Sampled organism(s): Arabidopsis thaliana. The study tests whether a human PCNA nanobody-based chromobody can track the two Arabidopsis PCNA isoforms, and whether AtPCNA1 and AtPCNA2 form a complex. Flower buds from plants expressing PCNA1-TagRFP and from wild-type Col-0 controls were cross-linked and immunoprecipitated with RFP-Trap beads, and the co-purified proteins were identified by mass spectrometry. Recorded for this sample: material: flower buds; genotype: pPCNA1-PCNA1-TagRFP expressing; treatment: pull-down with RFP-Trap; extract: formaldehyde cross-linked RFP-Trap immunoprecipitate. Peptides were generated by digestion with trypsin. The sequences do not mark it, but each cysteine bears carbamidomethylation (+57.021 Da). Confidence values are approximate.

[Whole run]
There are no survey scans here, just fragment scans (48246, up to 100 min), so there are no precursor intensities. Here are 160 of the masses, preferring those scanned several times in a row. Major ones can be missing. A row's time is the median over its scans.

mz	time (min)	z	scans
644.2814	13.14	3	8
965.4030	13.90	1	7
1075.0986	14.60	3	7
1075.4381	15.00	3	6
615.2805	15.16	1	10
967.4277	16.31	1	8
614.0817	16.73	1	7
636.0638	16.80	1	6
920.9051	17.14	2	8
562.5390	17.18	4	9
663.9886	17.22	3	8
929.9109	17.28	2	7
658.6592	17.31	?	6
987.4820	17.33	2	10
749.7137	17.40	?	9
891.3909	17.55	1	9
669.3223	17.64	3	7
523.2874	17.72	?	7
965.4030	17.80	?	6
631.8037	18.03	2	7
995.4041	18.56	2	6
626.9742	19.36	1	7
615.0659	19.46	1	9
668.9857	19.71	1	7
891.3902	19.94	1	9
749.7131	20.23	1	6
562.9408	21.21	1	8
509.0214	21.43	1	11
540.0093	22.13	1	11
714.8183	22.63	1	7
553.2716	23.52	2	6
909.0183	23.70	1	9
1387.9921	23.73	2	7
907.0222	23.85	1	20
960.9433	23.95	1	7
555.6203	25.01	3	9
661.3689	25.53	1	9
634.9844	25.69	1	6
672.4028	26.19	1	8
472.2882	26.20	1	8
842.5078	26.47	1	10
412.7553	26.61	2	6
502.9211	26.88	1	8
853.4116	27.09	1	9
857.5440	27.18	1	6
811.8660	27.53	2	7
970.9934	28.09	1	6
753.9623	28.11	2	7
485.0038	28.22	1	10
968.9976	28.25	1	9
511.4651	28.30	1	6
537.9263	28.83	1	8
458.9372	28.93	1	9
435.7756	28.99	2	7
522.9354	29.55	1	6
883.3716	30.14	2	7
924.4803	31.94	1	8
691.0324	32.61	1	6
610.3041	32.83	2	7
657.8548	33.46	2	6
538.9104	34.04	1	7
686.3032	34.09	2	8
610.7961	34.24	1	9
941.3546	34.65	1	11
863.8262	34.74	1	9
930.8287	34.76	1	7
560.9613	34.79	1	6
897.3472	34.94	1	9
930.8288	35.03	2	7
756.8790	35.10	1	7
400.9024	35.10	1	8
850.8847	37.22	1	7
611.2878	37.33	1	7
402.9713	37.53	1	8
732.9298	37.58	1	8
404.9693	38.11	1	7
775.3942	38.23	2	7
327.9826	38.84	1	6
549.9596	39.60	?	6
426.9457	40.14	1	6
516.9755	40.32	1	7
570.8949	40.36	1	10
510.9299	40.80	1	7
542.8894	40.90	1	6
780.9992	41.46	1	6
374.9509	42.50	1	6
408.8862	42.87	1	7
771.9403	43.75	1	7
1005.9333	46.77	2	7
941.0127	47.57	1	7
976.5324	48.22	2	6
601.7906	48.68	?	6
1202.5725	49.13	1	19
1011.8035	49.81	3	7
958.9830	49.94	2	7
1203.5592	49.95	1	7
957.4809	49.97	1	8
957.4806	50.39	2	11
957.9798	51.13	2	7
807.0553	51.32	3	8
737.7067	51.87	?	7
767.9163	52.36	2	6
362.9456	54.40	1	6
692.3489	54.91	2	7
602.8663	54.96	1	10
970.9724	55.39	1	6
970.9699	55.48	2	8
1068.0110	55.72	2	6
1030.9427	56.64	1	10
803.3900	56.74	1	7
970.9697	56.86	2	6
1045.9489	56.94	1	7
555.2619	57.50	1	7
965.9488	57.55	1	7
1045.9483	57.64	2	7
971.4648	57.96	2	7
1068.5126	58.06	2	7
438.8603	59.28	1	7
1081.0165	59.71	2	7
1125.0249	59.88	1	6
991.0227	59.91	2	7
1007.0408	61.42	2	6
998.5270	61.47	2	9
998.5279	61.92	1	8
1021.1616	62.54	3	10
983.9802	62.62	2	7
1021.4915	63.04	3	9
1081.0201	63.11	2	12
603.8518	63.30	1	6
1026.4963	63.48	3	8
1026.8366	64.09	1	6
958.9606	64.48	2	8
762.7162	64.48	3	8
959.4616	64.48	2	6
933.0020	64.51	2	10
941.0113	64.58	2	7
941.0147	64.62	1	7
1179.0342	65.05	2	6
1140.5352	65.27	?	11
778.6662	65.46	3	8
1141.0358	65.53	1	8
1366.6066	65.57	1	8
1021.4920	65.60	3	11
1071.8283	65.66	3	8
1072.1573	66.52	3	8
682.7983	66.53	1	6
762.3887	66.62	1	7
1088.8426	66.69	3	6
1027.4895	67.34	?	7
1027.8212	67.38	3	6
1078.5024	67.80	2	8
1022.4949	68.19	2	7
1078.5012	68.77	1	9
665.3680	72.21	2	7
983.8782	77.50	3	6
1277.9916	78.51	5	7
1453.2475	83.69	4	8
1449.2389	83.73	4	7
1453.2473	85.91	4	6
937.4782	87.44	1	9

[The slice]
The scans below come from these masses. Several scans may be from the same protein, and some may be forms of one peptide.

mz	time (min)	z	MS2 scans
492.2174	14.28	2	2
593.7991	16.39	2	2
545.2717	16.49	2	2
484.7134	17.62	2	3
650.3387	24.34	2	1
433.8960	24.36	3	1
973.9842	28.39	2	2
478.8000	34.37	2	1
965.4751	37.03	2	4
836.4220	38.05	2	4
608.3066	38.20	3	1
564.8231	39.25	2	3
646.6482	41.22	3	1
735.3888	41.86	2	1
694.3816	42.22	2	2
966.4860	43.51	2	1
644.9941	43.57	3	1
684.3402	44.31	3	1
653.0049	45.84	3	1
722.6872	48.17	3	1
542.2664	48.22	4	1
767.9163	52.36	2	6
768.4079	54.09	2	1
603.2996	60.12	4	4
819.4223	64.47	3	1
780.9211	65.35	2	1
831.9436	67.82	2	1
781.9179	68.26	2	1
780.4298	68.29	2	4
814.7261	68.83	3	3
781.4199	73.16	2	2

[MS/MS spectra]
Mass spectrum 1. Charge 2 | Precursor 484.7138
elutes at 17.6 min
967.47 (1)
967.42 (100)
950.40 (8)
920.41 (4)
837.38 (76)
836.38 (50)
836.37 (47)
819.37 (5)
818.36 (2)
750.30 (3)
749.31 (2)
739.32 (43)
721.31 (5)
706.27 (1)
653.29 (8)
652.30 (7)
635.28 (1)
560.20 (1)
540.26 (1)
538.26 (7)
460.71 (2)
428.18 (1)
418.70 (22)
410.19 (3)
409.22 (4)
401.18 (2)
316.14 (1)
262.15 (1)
Proposed peptides:
1. MPSN(deam)EFSR, probability 55%
2. MPSNEFSR isolated at M+1, probability 20%
Protein: Proliferating cellular nuclear antigen 1 (PCNA, Q9M7Q7), if the peptide is right
Marked peaks (first sequence): 262.15 is y2+; 316.14 is b3+; 409.22 is y3+; 410.19 is y7-H2O++; 538.26 is y4+; 560.20 is b5+; 635.28 is y5-H2O+; 653.29 is y5+; 819.37 is y7-H2O+; 837.38 is y7+

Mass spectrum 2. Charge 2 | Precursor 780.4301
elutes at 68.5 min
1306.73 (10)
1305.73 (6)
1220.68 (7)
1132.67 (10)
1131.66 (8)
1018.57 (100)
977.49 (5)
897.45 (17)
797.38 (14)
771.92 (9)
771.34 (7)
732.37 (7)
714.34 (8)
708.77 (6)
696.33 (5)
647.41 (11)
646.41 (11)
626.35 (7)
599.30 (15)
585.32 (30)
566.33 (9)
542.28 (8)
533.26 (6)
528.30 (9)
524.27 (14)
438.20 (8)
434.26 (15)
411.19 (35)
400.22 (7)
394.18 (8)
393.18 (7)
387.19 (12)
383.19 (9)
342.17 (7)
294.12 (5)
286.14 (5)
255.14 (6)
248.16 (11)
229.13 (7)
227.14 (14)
Proposed peptides:
1. (+26)-DLSSIGDTVVISVTK, probability 85%
Protein: Proliferating cellular nuclear antigen 1 (PCNA, Q9M7Q7) (or a close relative)
Marked peaks: 227.14 is a2+; 248.16 is y2+; 286.14 is internal IGD; 342.17 is b3+; 387.19 is internal IGDT; 411.19 is b4-H2O+; 434.26 is y4+; 524.27 is b5-H2O+; 542.28 is b5+; 566.33 is y11++; 599.30 is b6+; 646.41 is y6+; 696.33 is b7-H2O+; 714.34 is b7+; 771.92 is precursor-NH3++; 797.38 is b8-H2O+; 1018.57 is y10+; 1131.66 is y11+; 1132.67 is y11+ isotope; 1305.73 is y13+

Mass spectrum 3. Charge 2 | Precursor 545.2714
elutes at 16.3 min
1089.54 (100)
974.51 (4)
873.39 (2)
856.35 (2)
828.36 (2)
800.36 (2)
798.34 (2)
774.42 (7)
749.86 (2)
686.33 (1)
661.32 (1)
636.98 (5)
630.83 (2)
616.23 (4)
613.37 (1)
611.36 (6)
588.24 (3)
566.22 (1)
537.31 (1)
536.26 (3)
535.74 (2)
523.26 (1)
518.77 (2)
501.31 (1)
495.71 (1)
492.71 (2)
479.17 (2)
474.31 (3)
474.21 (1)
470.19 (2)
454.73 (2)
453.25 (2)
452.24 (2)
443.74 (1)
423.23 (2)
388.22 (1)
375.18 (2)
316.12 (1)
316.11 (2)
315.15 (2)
Proposed peptides:
1. DAEYHSIVR, probability 99%
Protein: Proliferating cellular nuclear antigen 1 (PCNA, Q9M7Q7) (or a close relative)
Marked peaks: 316.11 is b3+; 452.24 is y7++; 474.31 is y4+; 479.17 is b4+; 536.26 is precursor-H2O++; 588.24 is a5+; 611.36 is y5+; 616.23 is b5+; 774.42 is y6+; 798.34 is b7-H2O+; 974.51 is y8+; 1089.54 is precursor+

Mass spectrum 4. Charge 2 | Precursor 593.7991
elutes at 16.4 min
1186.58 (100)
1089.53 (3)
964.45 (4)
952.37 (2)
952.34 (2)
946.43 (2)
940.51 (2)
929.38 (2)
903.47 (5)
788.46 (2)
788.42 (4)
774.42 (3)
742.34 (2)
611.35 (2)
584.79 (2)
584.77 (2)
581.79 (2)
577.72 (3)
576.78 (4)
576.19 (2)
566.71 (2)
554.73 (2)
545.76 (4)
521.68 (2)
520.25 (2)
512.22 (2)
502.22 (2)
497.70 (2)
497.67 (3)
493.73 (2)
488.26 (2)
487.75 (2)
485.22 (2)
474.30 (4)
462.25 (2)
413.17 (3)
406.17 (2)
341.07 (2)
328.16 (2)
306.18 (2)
Compared with scan 3, this peptide measures about 97.06 Da heavier. Shared peaks include scan 3's y4+, y5+ and y6+. Shifted by that mass: scan 3's b3+ to 413.17 (b4+ here).
Proposed peptides:
1. PDAEYHSIVR, probability 90%
Protein: Proliferating cellular nuclear antigen 1 (PCNA, Q9M7Q7) (or a close relative)
Marked peaks: 306.18 is y5++; 413.17 is b4+; 474.30 is y4+; 487.75 is y8++; 488.26 is y8++ isotope; 584.79 is precursor-H2O++; 611.35 is y5+; 774.42 is y6+; 903.47 is y7+; 1089.53 is y9+; 1186.58 is precursor+

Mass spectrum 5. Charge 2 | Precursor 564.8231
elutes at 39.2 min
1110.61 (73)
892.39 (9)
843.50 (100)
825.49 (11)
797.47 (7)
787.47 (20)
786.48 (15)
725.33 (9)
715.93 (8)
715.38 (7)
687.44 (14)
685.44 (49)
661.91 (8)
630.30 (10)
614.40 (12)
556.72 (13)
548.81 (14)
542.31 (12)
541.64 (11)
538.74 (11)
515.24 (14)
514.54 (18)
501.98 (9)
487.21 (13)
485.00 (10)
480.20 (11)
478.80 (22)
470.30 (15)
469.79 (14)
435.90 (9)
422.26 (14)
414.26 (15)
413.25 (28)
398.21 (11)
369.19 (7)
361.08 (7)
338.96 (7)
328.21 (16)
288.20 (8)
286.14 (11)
Proposed peptides:
1. GDIGTANIVLR, probability 99%
Protein: Proliferating cellular nuclear antigen 1 (PCNA, Q9M7Q7) (or a close relative)
Marked peaks: 286.14 is b3+; 288.20 is y2+; 413.25 is y8-H2O++; 422.26 is y8++; 469.79 is y9-H2O++; 470.30 is y9-H2O++ isotope; 478.80 is y9++; 515.24 is b6+; 614.40 is y5+; 685.44 is y6+; 786.48 is y7+; 825.49 is y8-H2O+; 843.50 is y8+

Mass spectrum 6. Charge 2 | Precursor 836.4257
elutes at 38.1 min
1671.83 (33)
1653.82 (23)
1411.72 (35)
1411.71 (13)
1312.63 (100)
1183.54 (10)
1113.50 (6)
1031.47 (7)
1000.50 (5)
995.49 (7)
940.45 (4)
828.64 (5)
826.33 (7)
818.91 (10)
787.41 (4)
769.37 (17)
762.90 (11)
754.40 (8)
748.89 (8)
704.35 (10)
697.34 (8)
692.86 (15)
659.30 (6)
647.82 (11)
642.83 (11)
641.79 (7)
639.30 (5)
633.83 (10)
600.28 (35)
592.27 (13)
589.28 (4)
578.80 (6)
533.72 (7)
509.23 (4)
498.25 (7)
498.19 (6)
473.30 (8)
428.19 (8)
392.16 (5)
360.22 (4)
Proposed peptides:
1. QNTTVDKPEDAIVIE, probability 70%
Protein: Proliferating cellular nuclear antigen 1 (PCNA, Q9M7Q7) (or a close relative), if the peptide is right
Marked peaks: 360.22 is y3+; 473.30 is y4+; 498.25 is b9-H2O++; 600.28 is b11++; 647.82 is b12-H2O++; 659.30 is b6+; 697.34 is b13-H2O++; 762.90 is b14++; 769.37 is b7-H2O+; 787.41 is b7+; 995.49 is b9-H2O+; 1312.63 is b12+; 1411.71 is b13+; 1411.72 is y13-H2O+

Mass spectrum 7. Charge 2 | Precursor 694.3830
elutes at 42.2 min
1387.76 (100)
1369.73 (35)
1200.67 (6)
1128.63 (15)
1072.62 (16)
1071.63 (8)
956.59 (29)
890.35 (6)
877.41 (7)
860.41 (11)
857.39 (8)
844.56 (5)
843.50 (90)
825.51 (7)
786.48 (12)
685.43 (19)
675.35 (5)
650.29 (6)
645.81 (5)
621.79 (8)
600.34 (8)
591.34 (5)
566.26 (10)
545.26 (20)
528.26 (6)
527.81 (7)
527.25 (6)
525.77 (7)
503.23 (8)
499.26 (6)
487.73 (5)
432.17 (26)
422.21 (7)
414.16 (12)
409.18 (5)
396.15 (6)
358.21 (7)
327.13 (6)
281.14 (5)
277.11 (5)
Against scan 5, the neutral mass is about 259.12 Da heavier. Shared peaks include that scan's y6+, y7+ and y8+. Moved by the same mass: that scan's b3+ to 545.26 (b6+ here).
Proposed peptides:
1. STAGDIGTANIVLR, probability 99%
Protein: Proliferating cellular nuclear antigen 1 (PCNA, Q9M7Q7) (or a close relative)
Marked peaks: 414.16 is b5-H2O+; 432.17 is b5+; 527.25 is b6-H2O+; 527.81 is y10-NH3++; 545.26 is b6+; 591.34 is y12-H2O++; 600.34 is y12++; 685.43 is y6+; 786.48 is y7+; 825.51 is y8-H2O+; 843.50 is y8+; 956.59 is y9+; 1071.63 is y10+; 1128.63 is y11+; 1387.76 is precursor+

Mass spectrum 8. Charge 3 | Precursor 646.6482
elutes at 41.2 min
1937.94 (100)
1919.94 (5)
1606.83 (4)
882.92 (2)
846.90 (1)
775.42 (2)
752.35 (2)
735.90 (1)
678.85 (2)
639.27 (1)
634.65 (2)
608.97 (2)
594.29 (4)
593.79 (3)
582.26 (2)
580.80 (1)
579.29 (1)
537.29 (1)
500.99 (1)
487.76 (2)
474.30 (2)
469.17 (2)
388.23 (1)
Proposed peptides:
1. DSEHLGIPDAEYHSIVR, probability 90%
Protein: Proliferating cellular nuclear antigen 1 (PCNA, Q9M7Q7) (or a close relative)
Marked peaks: 469.17 is b4+; 474.30 is y4+; 487.76 is y8++; 582.26 is b5+; 593.79 is y10++; 594.29 is y10++ isotope; 639.27 is b6+; 678.85 is y12++; 752.35 is b7+; 1606.83 is y14+; 1937.94 is precursor+

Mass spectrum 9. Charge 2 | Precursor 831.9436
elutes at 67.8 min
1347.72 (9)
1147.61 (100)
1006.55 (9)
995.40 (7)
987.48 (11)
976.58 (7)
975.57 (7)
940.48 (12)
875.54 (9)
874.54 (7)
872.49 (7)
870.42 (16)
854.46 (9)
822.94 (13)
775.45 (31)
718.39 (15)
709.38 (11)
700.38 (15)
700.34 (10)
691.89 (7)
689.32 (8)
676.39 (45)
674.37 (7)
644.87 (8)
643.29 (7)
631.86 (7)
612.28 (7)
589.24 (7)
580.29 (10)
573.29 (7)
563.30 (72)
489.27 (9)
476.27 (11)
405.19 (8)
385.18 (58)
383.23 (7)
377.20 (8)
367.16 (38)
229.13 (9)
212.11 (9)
Proposed peptides:
1. DLSSIGDTVVISVTKE, probability 99%
Protein: Proliferating cellular nuclear antigen 1 (PCNA, Q9M7Q7) (or a close relative)
Marked peaks: 377.20 is y3+; 385.18 is b4-H2O+; 476.27 is y4+; 563.30 is y5+; 573.29 is b6+; 674.37 is y13++; 676.39 is y6+; 709.38 is y14-NH3++; 775.45 is y7+; 822.94 is precursor-H2O++; 870.42 is b9-H2O+; 874.54 is y8+; 975.57 is y9+; 987.48 is b10+; 1147.61 is y11+; 1347.72 is y13+

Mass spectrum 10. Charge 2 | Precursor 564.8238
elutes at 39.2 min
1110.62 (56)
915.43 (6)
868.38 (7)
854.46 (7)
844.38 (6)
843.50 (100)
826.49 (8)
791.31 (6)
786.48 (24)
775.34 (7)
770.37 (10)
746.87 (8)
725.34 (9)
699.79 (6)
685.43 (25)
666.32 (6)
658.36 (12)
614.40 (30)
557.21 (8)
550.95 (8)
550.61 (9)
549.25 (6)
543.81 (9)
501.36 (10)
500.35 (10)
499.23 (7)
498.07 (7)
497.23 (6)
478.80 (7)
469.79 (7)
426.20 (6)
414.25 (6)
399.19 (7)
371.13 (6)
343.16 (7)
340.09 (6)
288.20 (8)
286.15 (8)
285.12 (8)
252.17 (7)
Same precursor as scan 5 and at about the same time. The peaks in common include scan 5's y2+, y5+, y6+, y7+, y8+ and y9++.
Proposed peptides:
1. GDIGTANIVLR, probability 99%
Protein: Proliferating cellular nuclear antigen 1 (PCNA, Q9M7Q7) (or a close relative)
Marked peaks: 288.20 is y2+; 343.16 is b4+; 426.20 is b5-H2O+; 469.79 is y9-H2O++; 478.80 is y9++; 497.23 is b6-H2O+; 500.35 is y4+; 614.40 is y5+; 685.43 is y6+; 725.34 is b8-NH3+; 786.48 is y7+; 826.49 is y8-NH3+; 843.50 is y8+

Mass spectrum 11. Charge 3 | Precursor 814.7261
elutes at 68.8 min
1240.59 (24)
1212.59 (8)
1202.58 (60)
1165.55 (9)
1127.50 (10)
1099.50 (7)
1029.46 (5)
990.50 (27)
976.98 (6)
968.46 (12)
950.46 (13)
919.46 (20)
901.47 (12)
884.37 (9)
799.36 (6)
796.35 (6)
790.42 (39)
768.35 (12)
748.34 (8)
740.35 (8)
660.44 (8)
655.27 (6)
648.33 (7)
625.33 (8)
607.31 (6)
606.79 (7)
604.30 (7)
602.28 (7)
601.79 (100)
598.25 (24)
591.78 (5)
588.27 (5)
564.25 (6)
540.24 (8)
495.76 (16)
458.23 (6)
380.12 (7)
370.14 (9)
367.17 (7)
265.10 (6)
Proposed peptides:
1. LMDIDSEH(ox)LGIPDAEYH(ox)SIVR, probability 35%
Protein: Proliferating cellular nuclear antigen 1 (PCNA, Q9M7Q7) (or a close relative), if the peptide is right
Marked peaks: 495.76 is y8++; 564.25 is b10++; 588.27 is b5+; 601.79 is y10++; 790.42 is y6+; 919.46 is y7+; 990.50 is y8+; 1099.50 is a10+; 1127.50 is b10+; 1202.58 is y10+; 1212.59 is a11+; 1240.59 is b11+

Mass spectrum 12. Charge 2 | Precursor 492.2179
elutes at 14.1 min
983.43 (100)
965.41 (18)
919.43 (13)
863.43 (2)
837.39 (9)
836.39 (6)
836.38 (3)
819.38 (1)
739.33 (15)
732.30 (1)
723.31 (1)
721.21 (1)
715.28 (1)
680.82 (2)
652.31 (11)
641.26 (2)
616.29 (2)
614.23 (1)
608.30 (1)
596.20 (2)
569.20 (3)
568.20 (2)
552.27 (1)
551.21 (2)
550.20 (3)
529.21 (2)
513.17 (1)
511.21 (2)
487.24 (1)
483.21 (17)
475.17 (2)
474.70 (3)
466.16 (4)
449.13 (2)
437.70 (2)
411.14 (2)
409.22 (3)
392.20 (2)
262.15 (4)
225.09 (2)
Proposed peptides:
1. M(ox)PSNEFSR, probability 99%
Protein: Proliferating cellular nuclear antigen 1 (PCNA, Q9M7Q7)
Marked peaks: 262.15 is y2+; 392.20 is y3-NH3+; 409.22 is y3+; 483.21 is precursor-H2O++; 511.21 is b5-CH4SO+; 652.31 is y5+; 739.33 is y6+; 836.39 is y7+; 983.43 is precursor+

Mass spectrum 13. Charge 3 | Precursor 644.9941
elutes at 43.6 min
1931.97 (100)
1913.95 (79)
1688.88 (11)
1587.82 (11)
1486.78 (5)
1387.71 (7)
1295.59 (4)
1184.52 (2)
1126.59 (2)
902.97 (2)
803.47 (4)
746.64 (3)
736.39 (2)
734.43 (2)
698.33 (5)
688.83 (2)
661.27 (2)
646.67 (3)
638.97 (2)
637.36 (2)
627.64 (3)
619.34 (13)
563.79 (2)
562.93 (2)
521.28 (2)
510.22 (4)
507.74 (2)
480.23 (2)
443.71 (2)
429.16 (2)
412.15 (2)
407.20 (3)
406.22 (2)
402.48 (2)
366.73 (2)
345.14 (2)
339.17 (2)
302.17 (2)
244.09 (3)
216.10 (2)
Proposed peptides:
1. QN(deam)TTVDKPEDAIVIEMK isolated at M+1, probability 85%
2. Q(deam)NTTVDKPEDAIVIEMK isolated at M+1, probability 5%
Protein: Proliferating cellular nuclear antigen 1 (PCNA, Q9M7Q7)
Marked peaks (first sequence): 216.10 is a2+; 244.09 is b2+; 302.17 is internal TTV; 345.14 is b3+; 366.73 is y6++; 407.20 is y3+; 429.16 is b4-NH3+; 507.74 is b9++; 563.79 is y10-H2O++; 619.34 is y5+; 638.97 is precursor-NH3+++; 698.33 is b13-NH3++; 803.47 is y7+; 1126.59 is y10-H2O+; 1295.59 is b12-H2O+; 1387.71 is y12+; 1486.78 is y13+; 1587.82 is y14+; 1688.88 is y15+; 1931.97 is precursor+

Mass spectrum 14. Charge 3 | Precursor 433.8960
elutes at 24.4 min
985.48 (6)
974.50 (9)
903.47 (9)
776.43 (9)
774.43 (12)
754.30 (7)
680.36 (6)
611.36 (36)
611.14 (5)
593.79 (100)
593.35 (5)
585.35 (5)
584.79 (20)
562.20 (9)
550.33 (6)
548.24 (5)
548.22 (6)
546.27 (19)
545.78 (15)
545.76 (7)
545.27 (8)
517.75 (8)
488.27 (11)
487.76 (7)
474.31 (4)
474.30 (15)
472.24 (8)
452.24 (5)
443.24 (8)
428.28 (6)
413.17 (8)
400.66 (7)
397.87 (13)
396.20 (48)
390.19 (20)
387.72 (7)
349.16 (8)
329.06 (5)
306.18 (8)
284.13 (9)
Relative to scan 4, the neutral mass is about 113.08 Da heavier. The peaks in common include that scan's y4+, y5+, y5++, y6+, y7+ and y8++.
Proposed peptides:
1. IPDAEYHSIVR, probability 99%
Protein: Proliferating cellular nuclear antigen 1 (PCNA, Q9M7Q7) (or a close relative)
Marked peaks: 306.18 is y5++; 387.72 is y6++; 396.20 is y10+++; 413.17 is internal PDAE; 443.24 is y7-H2O++; 452.24 is y7++; 474.30 is y4+; 487.76 is y8++; 545.27 is y9++; 584.79 is y10-H2O++; 593.35 is y5-H2O+; 593.79 is y10++; 611.36 is y5+; 774.43 is y6+; 903.47 is y7+; 974.50 is y8+

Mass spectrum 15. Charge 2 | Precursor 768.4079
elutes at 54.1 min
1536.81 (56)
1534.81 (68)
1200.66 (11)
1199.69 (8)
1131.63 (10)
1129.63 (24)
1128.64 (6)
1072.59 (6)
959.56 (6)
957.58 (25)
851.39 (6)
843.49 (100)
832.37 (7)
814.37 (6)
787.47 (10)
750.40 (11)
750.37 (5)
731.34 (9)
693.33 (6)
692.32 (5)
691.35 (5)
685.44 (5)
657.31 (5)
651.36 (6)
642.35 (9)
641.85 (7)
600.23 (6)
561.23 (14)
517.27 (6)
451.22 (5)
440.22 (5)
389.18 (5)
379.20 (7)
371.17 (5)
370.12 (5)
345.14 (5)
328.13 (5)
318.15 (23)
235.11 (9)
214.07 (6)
Proposed peptides:
1. FSTAGDIGTAN(deam)IVLR, probability 60%
Protein: Proliferating cellular nuclear antigen 1 (PCNA, Q9M7Q7) (or a close relative), if the peptide is right
Marked peaks: 235.11 is b2+; 318.15 is b3-H2O+; 345.14 is internal TAGD; 389.18 is b4-H2O+; 561.23 is b6-H2O+; 642.35 is y13-H2O++; 651.36 is y13++; 692.32 is b7+; 731.34 is b8-H2O+; 787.47 is y7+; 832.37 is b9-H2O+; 957.58 is y9+; 1072.59 is y10+; 1129.63 is y11+; 1200.66 is y12+

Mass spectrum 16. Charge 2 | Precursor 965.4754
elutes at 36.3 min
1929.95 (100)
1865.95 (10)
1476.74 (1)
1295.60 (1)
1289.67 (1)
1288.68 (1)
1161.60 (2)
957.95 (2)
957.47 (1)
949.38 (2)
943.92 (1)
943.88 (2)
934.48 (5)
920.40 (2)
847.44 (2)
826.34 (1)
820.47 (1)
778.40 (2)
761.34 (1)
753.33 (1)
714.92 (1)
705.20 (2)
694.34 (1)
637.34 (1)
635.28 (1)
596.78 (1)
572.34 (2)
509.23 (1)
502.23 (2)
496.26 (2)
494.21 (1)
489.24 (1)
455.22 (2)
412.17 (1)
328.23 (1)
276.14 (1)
Proposed peptides:
1. (pyro)-QNTTVDKPEDAIVIEM(ox)K, probability 60%
Protein: Proliferating cellular nuclear antigen 1 (PCNA, Q9M7Q7), if the peptide is right
Marked peaks: 509.23 is b5-H2O+; 753.33 is b7-NH3+; 934.48 is y8+; 1288.68 is y11+; 1295.60 is b12+; 1929.95 is precursor+

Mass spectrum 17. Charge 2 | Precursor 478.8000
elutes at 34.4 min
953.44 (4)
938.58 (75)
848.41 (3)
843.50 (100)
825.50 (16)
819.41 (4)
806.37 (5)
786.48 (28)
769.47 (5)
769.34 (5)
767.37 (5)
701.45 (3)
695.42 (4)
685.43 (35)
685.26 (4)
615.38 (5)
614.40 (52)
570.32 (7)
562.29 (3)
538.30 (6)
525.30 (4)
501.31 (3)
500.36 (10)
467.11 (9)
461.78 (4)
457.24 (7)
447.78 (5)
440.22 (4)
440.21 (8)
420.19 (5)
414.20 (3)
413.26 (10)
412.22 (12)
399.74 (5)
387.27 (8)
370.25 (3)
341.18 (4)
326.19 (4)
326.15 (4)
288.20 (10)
Compared with scan 5, this peptide measures about 172.05 Da lighter. The peaks in common include that scan's y2+, y5+, y6+, y7+ and y8+.
Proposed peptides:
1. IGTANIVLR, probability 99%
Protein: Proliferating cellular nuclear antigen 1 (PCNA, Q9M7Q7) (or a close relative)
Marked peaks: 288.20 is y2+; 370.25 is y3-NH3+; 387.27 is y3+; 440.21 is b5-NH3+; 457.24 is b5+; 500.36 is y4+; 570.32 is b6+; 614.40 is y5+; 685.43 is y6+; 769.47 is y7-NH3+; 786.48 is y7+; 825.50 is y8-H2O+; 843.50 is y8+

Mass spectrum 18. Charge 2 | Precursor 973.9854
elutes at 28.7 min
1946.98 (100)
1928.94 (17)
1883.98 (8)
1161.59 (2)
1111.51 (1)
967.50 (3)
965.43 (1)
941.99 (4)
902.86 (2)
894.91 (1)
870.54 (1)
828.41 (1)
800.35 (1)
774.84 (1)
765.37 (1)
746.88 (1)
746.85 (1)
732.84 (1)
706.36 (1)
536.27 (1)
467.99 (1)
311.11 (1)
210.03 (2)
Proposed peptides:
1. QNTTVDKPEDAIVIEM(ox)K, probability 60%
Protein: Proliferating cellular nuclear antigen 1 (PCNA, Q9M7Q7), if the peptide is right
Marked peaks: 536.27 is y4+; 706.36 is b13++; 941.99 is precursor-CH4SO++; 1111.51 is b10-NH3+; 1946.98 is precursor+

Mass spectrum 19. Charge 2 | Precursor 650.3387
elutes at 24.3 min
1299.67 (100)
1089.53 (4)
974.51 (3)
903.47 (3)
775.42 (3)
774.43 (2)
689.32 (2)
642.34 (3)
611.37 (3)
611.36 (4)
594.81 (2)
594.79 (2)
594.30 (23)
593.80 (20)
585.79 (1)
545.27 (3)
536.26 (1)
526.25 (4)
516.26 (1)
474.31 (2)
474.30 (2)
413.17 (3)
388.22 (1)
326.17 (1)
The same neutral mass as scan 14, in a different charge state and at about the same time. Shared peaks include scan 14's y4+, y5+, y6+, y7+, y8+, y9++ and y10++.
Proposed peptides:
1. IPDAEYHSIVR, probability 99%
Protein: Proliferating cellular nuclear antigen 1 (PCNA, Q9M7Q7) (or a close relative)
Marked peaks: 326.17 is b3+; 413.17 is internal PDAE; 474.30 is y4+; 526.25 is b5+; 536.26 is y9-H2O++; 545.27 is y9++; 593.80 is y10++; 594.30 is y10++ isotope; 611.37 is y5+; 689.32 is b6+; 774.43 is y6+; 903.47 is y7+; 974.51 is y8+; 1089.53 is y9+; 1299.67 is precursor+

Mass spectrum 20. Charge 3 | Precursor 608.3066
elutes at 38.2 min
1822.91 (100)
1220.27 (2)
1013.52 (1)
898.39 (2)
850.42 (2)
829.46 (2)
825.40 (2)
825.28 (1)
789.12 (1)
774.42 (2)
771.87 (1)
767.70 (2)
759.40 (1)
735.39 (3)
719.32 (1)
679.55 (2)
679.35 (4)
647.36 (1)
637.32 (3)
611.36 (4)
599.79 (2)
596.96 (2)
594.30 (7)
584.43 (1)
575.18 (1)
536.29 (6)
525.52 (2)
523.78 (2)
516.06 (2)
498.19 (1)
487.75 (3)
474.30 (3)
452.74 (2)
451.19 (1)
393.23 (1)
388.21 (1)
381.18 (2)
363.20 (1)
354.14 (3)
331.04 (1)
Against scan 8, this peptide measures about 115.02 Da lighter. The peaks in common include scan 8's y4+ and y8++. Moved by the same mass: that scan's b4+ to 354.14 (b3+ here), b7+ to 637.32 (b6+ here).
Proposed peptides:
1. SEHLGIPDAEYHSIVR, probability 90%
Protein: Proliferating cellular nuclear antigen 1 (PCNA, Q9M7Q7) (or a close relative)
Marked peaks: 354.14 is b3+; 474.30 is y4+; 487.75 is y8++; 611.36 is y5+; 637.32 is b6+; 735.39 is y13++; 774.42 is y6+; 1822.91 is precursor+

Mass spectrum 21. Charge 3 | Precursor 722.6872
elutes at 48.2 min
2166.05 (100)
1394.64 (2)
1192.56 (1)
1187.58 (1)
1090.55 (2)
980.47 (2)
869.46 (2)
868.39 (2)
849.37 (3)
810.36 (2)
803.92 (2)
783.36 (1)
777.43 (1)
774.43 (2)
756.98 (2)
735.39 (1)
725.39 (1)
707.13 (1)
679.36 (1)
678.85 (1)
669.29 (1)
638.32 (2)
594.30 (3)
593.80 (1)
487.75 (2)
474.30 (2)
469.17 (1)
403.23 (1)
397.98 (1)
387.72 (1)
Against scan 8, this peptide measures about 228.12 Da heavier. Recurring here: scan 8's y4+, y8++, y10++ and y12++. Shifted by that mass: that scan's b5+ to 810.36 (b7+ here), b7+ to 980.47 (b9+ here).
Proposed peptides:
1. DIDSEHLGIPDAEYHSIVR, probability 90%
Protein: Proliferating cellular nuclear antigen 1 (PCNA, Q9M7Q7) (or a close relative)
Marked peaks: 387.72 is y6++; 474.30 is y4+; 487.75 is y8++; 593.80 is y10++; 678.85 is y12++; 679.36 is y12++ isotope; 735.39 is y13++; 774.43 is y6+; 803.92 is y14++; 810.36 is b7+; 849.37 is b8-H2O+; 980.47 is b9+; 1192.56 is b11+; 2166.05 is precursor+

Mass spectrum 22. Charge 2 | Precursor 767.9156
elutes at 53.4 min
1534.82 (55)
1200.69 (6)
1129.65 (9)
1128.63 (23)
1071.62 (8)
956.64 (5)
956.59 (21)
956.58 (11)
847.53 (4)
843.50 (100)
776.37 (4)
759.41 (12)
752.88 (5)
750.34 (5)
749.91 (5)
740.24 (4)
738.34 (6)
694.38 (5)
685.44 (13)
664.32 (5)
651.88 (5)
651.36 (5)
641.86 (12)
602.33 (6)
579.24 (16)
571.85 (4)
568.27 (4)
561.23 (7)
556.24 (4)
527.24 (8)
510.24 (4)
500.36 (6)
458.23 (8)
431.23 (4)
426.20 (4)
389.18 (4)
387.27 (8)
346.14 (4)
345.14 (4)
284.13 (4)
Against scan 7, this peptide measures about 147.07 Da heavier. Shared peaks include scan 7's y6+, y8+, y9+, y10+ and y11+. Shifted by that mass: that scan's b5+ to 579.24 (b6+ here).
Proposed peptides:
1. FSTAGDIGTANIVLR, probability 99%
Protein: Proliferating cellular nuclear antigen 1 (PCNA, Q9M7Q7) (or a close relative)
Marked peaks: 387.27 is y3+; 389.18 is b4-H2O+; 500.36 is y4+; 561.23 is b6-H2O+; 579.24 is b6+; 641.86 is y13-H2O++; 685.44 is y6+; 694.38 is y14++; 759.41 is precursor-NH3++; 843.50 is y8+; 956.59 is y9+; 1071.62 is y10+; 1128.63 is y11+; 1534.82 is precursor+

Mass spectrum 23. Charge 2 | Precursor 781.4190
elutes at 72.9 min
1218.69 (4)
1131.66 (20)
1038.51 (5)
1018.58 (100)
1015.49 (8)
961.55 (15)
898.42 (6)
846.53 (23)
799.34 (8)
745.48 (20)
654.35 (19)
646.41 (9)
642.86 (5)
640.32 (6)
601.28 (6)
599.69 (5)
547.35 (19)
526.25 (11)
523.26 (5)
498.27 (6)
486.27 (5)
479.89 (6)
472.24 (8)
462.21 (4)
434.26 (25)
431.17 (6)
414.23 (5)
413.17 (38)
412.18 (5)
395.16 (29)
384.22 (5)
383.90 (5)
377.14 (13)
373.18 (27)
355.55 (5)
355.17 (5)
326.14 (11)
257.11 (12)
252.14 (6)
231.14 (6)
Compared with scan 2, this peptide measures about 1.98 Da heavier. Recurring here: that scan's y4+, y6+, y10+ and y11+. Moved by the same mass: scan 2's b6+ to 601.28.
Proposed peptides:
1. (fo)-DLSSIGDTVVISVTK, probability 85%
Protein: Proliferating cellular nuclear antigen 1 (PCNA, Q9M7Q7) (or a close relative)
Marked peaks: 231.14 is y2-NH3+; 257.11 is b2+; 326.14 is b3-H2O+; 413.17 is b4-H2O+; 431.17 is b4+; 434.26 is y4+; 526.25 is b5-H2O+; 547.35 is y5+; 601.28 is b6+; 646.41 is y6+; 745.48 is y7+; 799.34 is b8-H2O+; 846.53 is y8+; 898.42 is b9-H2O+; 961.55 is y9+; 1015.49 is b10+; 1018.58 is y10+; 1131.66 is y11+; 1218.69 is y12+

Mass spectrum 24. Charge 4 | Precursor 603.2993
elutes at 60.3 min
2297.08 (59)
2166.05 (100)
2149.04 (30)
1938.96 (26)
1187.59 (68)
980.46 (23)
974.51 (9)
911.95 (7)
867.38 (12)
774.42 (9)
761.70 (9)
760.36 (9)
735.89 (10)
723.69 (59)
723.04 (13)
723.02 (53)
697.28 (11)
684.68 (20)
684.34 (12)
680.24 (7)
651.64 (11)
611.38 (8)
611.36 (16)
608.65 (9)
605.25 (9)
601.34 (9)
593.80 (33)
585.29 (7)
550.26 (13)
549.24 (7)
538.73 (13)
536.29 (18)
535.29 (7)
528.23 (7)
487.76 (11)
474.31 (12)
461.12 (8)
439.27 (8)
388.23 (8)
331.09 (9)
Relative to scan 21, the neutral mass is about 244.13 Da heavier. Recurring here: scan 21's y4+, y6+, y8++ and y10++.
Proposed peptides:
1. LMDIDSEHLGIPDAEYHSIVR, probability 99%
Protein: Proliferating cellular nuclear antigen 1 (PCNA, Q9M7Q7) (or a close relative)
Marked peaks: 474.31 is y4+; 487.76 is y8++; 536.29 is y14+++; 585.29 is y10-NH3++; 593.80 is y10++; 611.36 is y5+; 684.34 is y18+++; 684.68 is y18+++ isotope; 774.42 is y6+; 911.95 is y16++; 974.51 is y8+; 2149.04 is y19-NH3+; 2166.05 is y19+; 2297.08 is y20+

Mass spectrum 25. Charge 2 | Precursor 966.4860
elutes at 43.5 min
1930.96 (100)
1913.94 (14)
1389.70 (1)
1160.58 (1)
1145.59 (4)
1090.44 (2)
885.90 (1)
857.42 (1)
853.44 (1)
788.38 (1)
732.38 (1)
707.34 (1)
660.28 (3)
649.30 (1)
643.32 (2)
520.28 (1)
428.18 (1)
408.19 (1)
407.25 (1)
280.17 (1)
Proposed peptides:
1. QN(deam)TTVDKPEDAIVIEMK, probability 45%
2. Q(deam)NTTVDKPEDAIVIEMK, probability 15%
Protein: Proliferating cellular nuclear antigen 1 (PCNA, Q9M7Q7), if the peptide is right
Marked peaks (first sequence): 428.18 is b4-H2O+; 520.28 is y4+; 660.28 is b6+; 788.38 is b7+

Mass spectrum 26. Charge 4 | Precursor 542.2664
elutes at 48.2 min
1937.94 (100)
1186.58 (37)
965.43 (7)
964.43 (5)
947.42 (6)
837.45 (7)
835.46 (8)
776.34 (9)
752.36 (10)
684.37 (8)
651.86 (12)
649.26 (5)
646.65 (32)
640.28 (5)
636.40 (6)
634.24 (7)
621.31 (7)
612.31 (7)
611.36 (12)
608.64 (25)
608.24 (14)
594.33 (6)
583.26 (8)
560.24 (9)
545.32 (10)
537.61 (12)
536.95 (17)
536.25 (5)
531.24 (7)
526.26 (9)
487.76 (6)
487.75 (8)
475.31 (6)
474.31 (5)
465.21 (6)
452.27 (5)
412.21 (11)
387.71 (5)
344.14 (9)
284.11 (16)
The same neutral mass as scan 21, at another charge and at about the same time. The peaks in common include that scan's y4+, y6++ and y8++.
Proposed peptides:
1. DIDSEHLGIPDAEYHSIVR, probability 90%
Protein: Proliferating cellular nuclear antigen 1 (PCNA, Q9M7Q7) (or a close relative)
Marked peaks: 344.14 is b3+; 387.71 is y6++; 474.31 is y4+; 487.76 is y8++; 594.33 is y5-NH3+; 611.36 is y5+; 646.65 is y17+++; 1186.58 is y10+; 1937.94 is y17+

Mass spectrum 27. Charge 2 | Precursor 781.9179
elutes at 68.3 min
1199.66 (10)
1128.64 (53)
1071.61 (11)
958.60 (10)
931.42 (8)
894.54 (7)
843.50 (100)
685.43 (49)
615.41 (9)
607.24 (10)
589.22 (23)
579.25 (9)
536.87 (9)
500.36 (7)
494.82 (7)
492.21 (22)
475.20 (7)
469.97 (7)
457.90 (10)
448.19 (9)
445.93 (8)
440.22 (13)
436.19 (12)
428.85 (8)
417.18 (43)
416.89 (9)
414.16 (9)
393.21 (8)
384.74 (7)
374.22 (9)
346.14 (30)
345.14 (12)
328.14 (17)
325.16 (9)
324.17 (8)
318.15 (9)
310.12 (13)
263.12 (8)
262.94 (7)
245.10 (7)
Against scan 22, this peptide measures about 28.00 Da heavier. Recurring here: scan 22's y4+, y6+, y8+, y10+ and y11+. Moved by the same mass: scan 22's b6+ to 607.24.
Proposed peptides:
1. (fo)-FSTAGDIGTANIVLR, probability 85%
Protein: Proliferating cellular nuclear antigen 1 (PCNA, Q9M7Q7) (or a close relative)
Marked peaks: 346.14 is b3-H2O+; 384.74 is y7-H2O++; 417.18 is b4-H2O+; 492.21 is b5+; 500.36 is y4+; 589.22 is b6-H2O+; 607.24 is b6+; 685.43 is y6+; 843.50 is y8+; 931.42 is b10-H2O+; 1071.61 is y10+; 1128.64 is y11+; 1199.66 is y12+

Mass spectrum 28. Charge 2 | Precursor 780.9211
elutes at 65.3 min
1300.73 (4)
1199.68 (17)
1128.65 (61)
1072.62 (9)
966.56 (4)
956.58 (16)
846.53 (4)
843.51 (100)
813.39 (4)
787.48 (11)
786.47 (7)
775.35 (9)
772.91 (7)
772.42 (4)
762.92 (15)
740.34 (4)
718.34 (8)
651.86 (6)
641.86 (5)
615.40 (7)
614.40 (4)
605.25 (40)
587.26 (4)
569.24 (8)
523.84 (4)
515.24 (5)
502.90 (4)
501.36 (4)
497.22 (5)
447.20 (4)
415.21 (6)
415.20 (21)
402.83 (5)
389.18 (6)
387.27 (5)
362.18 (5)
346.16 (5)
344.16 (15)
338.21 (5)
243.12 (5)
Compared with scan 22, this peptide measures about 26.01 Da heavier. Recurring here: scan 22's y3+, y8+, y9+ and y11+. Shifted by that mass: scan 22's b6+ to 605.25.
Proposed peptides:
1. (+26)-FSTAGDIGTANIVLR, probability 85%
Protein: Proliferating cellular nuclear antigen 1 (PCNA, Q9M7Q7) (or a close relative)
Marked peaks: 243.12 is b2-H2O+; 344.16 is b3-H2O+; 387.27 is y3+; 415.20 is b4-H2O+; 605.25 is b6+; 614.40 is y5+; 641.86 is y13-H2O++; 718.34 is b7+; 772.42 is precursor-NH3++; 775.35 is b8+; 786.47 is y7+; 843.51 is y8+; 956.58 is y9+; 1128.65 is y11+; 1199.68 is y12+; 1300.73 is y13+

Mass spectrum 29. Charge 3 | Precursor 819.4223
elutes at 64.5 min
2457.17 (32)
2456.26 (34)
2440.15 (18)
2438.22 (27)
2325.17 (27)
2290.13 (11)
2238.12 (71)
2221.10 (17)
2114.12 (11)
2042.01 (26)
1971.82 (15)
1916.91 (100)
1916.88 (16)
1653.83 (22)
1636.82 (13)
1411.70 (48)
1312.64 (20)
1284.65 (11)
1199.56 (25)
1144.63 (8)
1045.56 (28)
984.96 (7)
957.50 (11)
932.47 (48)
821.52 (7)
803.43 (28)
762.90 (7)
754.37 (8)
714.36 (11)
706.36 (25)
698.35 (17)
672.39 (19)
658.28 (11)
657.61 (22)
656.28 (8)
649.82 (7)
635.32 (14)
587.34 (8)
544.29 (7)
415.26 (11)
Proposed peptides:
1. QNTTVDKPEDAIVIEMKEPVSL, probability 90%
Protein: Proliferating cellular nuclear antigen 1 (PCNA, Q9M7Q7)
Marked peaks: 415.26 is y4+; 544.29 is y5+; 672.39 is y6+; 706.36 is b13++; 754.37 is b14-NH3++; 762.90 is b14++; 803.43 is y7+; 932.47 is y8+; 1045.56 is y9+; 1144.63 is y10+; 1199.56 is b11+; 1312.64 is b12+; 1411.70 is b13+; 1636.82 is b15-NH3+; 1653.83 is b15+; 2042.01 is b18+; 2221.10 is b20-NH3+; 2238.12 is b20+; 2325.17 is b21+; 2456.26 is precursor+

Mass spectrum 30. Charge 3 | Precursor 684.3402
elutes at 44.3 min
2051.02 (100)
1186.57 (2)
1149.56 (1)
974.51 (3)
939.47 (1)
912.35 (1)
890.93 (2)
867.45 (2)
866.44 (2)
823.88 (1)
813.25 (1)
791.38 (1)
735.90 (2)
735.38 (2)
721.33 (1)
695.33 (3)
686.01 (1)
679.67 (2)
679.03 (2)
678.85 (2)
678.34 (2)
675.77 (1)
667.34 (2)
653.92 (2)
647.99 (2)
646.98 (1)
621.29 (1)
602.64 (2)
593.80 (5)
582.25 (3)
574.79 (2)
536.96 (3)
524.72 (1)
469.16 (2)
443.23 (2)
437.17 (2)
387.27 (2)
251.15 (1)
Compared with scan 8, this peptide measures about 113.08 Da heavier. Shared peaks include that scan's y10++ and y12++. Moved by the same mass: scan 8's b4+ to 582.25 (b5+ here), b5+ to 695.33 (b6+ here).
Proposed peptides:
1. IDSEHLGIPDAEYHSIVR, probability 90%
Protein: Proliferating cellular nuclear antigen 1 (PCNA, Q9M7Q7) (or a close relative)
Marked peaks: 387.27 is y3+; 443.23 is y7-H2O++; 574.79 is b11++; 582.25 is b5+; 593.80 is y10++; 678.34 is precursor-H2O+++; 678.85 is y12++; 695.33 is b6+; 735.38 is y13++; 823.88 is b15-H2O++; 974.51 is y8+; 1186.57 is y10+; 2051.02 is precursor+

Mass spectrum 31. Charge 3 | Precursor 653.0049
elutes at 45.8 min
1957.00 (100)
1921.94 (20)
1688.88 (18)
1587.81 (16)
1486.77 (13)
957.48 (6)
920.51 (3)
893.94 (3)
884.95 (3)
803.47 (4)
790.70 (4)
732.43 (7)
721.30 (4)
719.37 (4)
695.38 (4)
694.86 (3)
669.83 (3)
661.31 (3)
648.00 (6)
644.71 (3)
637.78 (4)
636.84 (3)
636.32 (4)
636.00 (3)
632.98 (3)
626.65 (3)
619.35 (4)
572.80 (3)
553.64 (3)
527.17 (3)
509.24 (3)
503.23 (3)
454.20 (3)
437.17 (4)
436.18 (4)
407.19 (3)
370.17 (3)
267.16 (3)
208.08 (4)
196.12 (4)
Proposed peptides:
1. (+26)-QNTTVDKPEDAIVIEMK, probability 85%
Protein: Proliferating cellular nuclear antigen 1 (PCNA, Q9M7Q7)
Marked peaks: 370.17 is b3+; 407.19 is y3+; 454.20 is b4-NH3+; 572.80 is y10++; 619.35 is y5+; 636.84 is y11++; 661.31 is b12-NH3++; 669.83 is b12++; 719.37 is b13++; 732.43 is y6+; 803.47 is y7+; 1486.77 is y13+; 1587.81 is y14+; 1688.88 is y15+; 1957.00 is precursor+

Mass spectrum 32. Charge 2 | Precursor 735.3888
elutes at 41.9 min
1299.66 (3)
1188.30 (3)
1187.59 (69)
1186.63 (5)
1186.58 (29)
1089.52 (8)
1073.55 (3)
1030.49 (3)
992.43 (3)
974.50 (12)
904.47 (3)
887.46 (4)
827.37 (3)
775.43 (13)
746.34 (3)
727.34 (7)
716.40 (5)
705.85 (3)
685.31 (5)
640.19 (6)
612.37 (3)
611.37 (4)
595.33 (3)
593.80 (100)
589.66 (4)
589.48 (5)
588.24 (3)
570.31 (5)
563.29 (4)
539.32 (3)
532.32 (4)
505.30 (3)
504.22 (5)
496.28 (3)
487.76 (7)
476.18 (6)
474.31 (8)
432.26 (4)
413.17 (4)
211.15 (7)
Relative to scan 14, the neutral mass is about 170.10 Da heavier. The peaks in common include scan 14's y4+, y5+, y8+, y8++ and y10++.
Proposed peptides:
1. LGIPDAEYHSIVR, probability 99%
Protein: Proliferating cellular nuclear antigen 1 (PCNA, Q9M7Q7) (or a close relative)
Marked peaks: 474.31 is y4+; 487.76 is y8++; 496.28 is b5+; 593.80 is y10++; 611.37 is y5+; 974.50 is y8+; 1089.52 is y9+; 1186.58 is y10+; 1299.66 is y11+

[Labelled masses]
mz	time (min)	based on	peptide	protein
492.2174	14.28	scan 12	M(ox)PSNEFSR	PCNA
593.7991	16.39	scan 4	PDAEYHSIVR	PCNA (or a close relative)
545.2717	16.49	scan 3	DAEYHSIVR	PCNA (or a close relative)
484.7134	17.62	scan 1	MPSN(deam)EFSR (uncertain)	PCNA, if the peptide is right
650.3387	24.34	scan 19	IPDAEYHSIVR	PCNA (or a close relative)
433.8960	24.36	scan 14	IPDAEYHSIVR	PCNA (or a close relative)
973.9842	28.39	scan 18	QNTTVDKPEDAIVIEM(ox)K (uncertain)	PCNA, if the peptide is right
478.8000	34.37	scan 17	IGTANIVLR	PCNA (or a close relative)
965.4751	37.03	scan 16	(pyro)-QNTTVDKPEDAIVIEM(ox)K (uncertain)	PCNA, if the peptide is right
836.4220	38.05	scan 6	QNTTVDKPEDAIVIE (uncertain)	PCNA (or a close relative), if the peptide is right
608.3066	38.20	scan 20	SEHLGIPDAEYHSIVR	PCNA (or a close relative)
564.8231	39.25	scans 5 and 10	GDIGTANIVLR	PCNA (or a close relative)
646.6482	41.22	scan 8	DSEHLGIPDAEYHSIVR	PCNA (or a close relative)
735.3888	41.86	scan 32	LGIPDAEYHSIVR	PCNA (or a close relative)
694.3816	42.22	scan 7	STAGDIGTANIVLR	PCNA (or a close relative)
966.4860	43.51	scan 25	QN(deam)TTVDKPEDAIVIEMK (only a guess)	PCNA, if the peptide is right
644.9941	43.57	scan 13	QN(deam)TTVDKPEDAIVIEMK isolated at M+1	PCNA
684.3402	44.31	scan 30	IDSEHLGIPDAEYHSIVR	PCNA (or a close relative)
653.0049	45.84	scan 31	(+26)-QNTTVDKPEDAIVIEMK	PCNA
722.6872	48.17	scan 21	DIDSEHLGIPDAEYHSIVR	PCNA (or a close relative)
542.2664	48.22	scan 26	DIDSEHLGIPDAEYHSIVR	PCNA (or a close relative)
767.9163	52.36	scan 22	FSTAGDIGTANIVLR	PCNA (or a close relative)
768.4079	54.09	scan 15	FSTAGDIGTAN(deam)IVLR (uncertain)	PCNA (or a close relative), if the peptide is right
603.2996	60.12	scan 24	LMDIDSEHLGIPDAEYHSIVR	PCNA (or a close relative)
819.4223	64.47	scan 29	QNTTVDKPEDAIVIEMKEPVSL	PCNA
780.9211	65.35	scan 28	(+26)-FSTAGDIGTANIVLR	PCNA (or a close relative)
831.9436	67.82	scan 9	DLSSIGDTVVISVTKE	PCNA (or a close relative)
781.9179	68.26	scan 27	(fo)-FSTAGDIGTANIVLR	PCNA (or a close relative)
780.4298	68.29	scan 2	(+26)-DLSSIGDTVVISVTK	PCNA (or a close relative)
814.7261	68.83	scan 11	LMDIDSEH(ox)LGIPDAEYH(ox)SIVR (only a guess)	PCNA (or a close relative), if the peptide is right
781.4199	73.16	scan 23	(fo)-DLSSIGDTVVISVTK	PCNA (or a close relative)

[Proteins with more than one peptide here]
- Scans 2, 3, 4, 5, 7, 8, 9, 10, 12, 13, 14, 17, 19, 20, 21, 22, 23, 24, 26, 27, 28, 29, 30, 31 and 32: 18 peptides of Proliferating cellular nuclear antigen 1 (PCNA, Q9M7Q7). These scans cover residues 118-146, 150-165 and 169-205 of its 263 residues. 15 of the peptides could also come from a close relative. Scans 1, 6, 11, 15, 16, 18 and 25 may belong here too.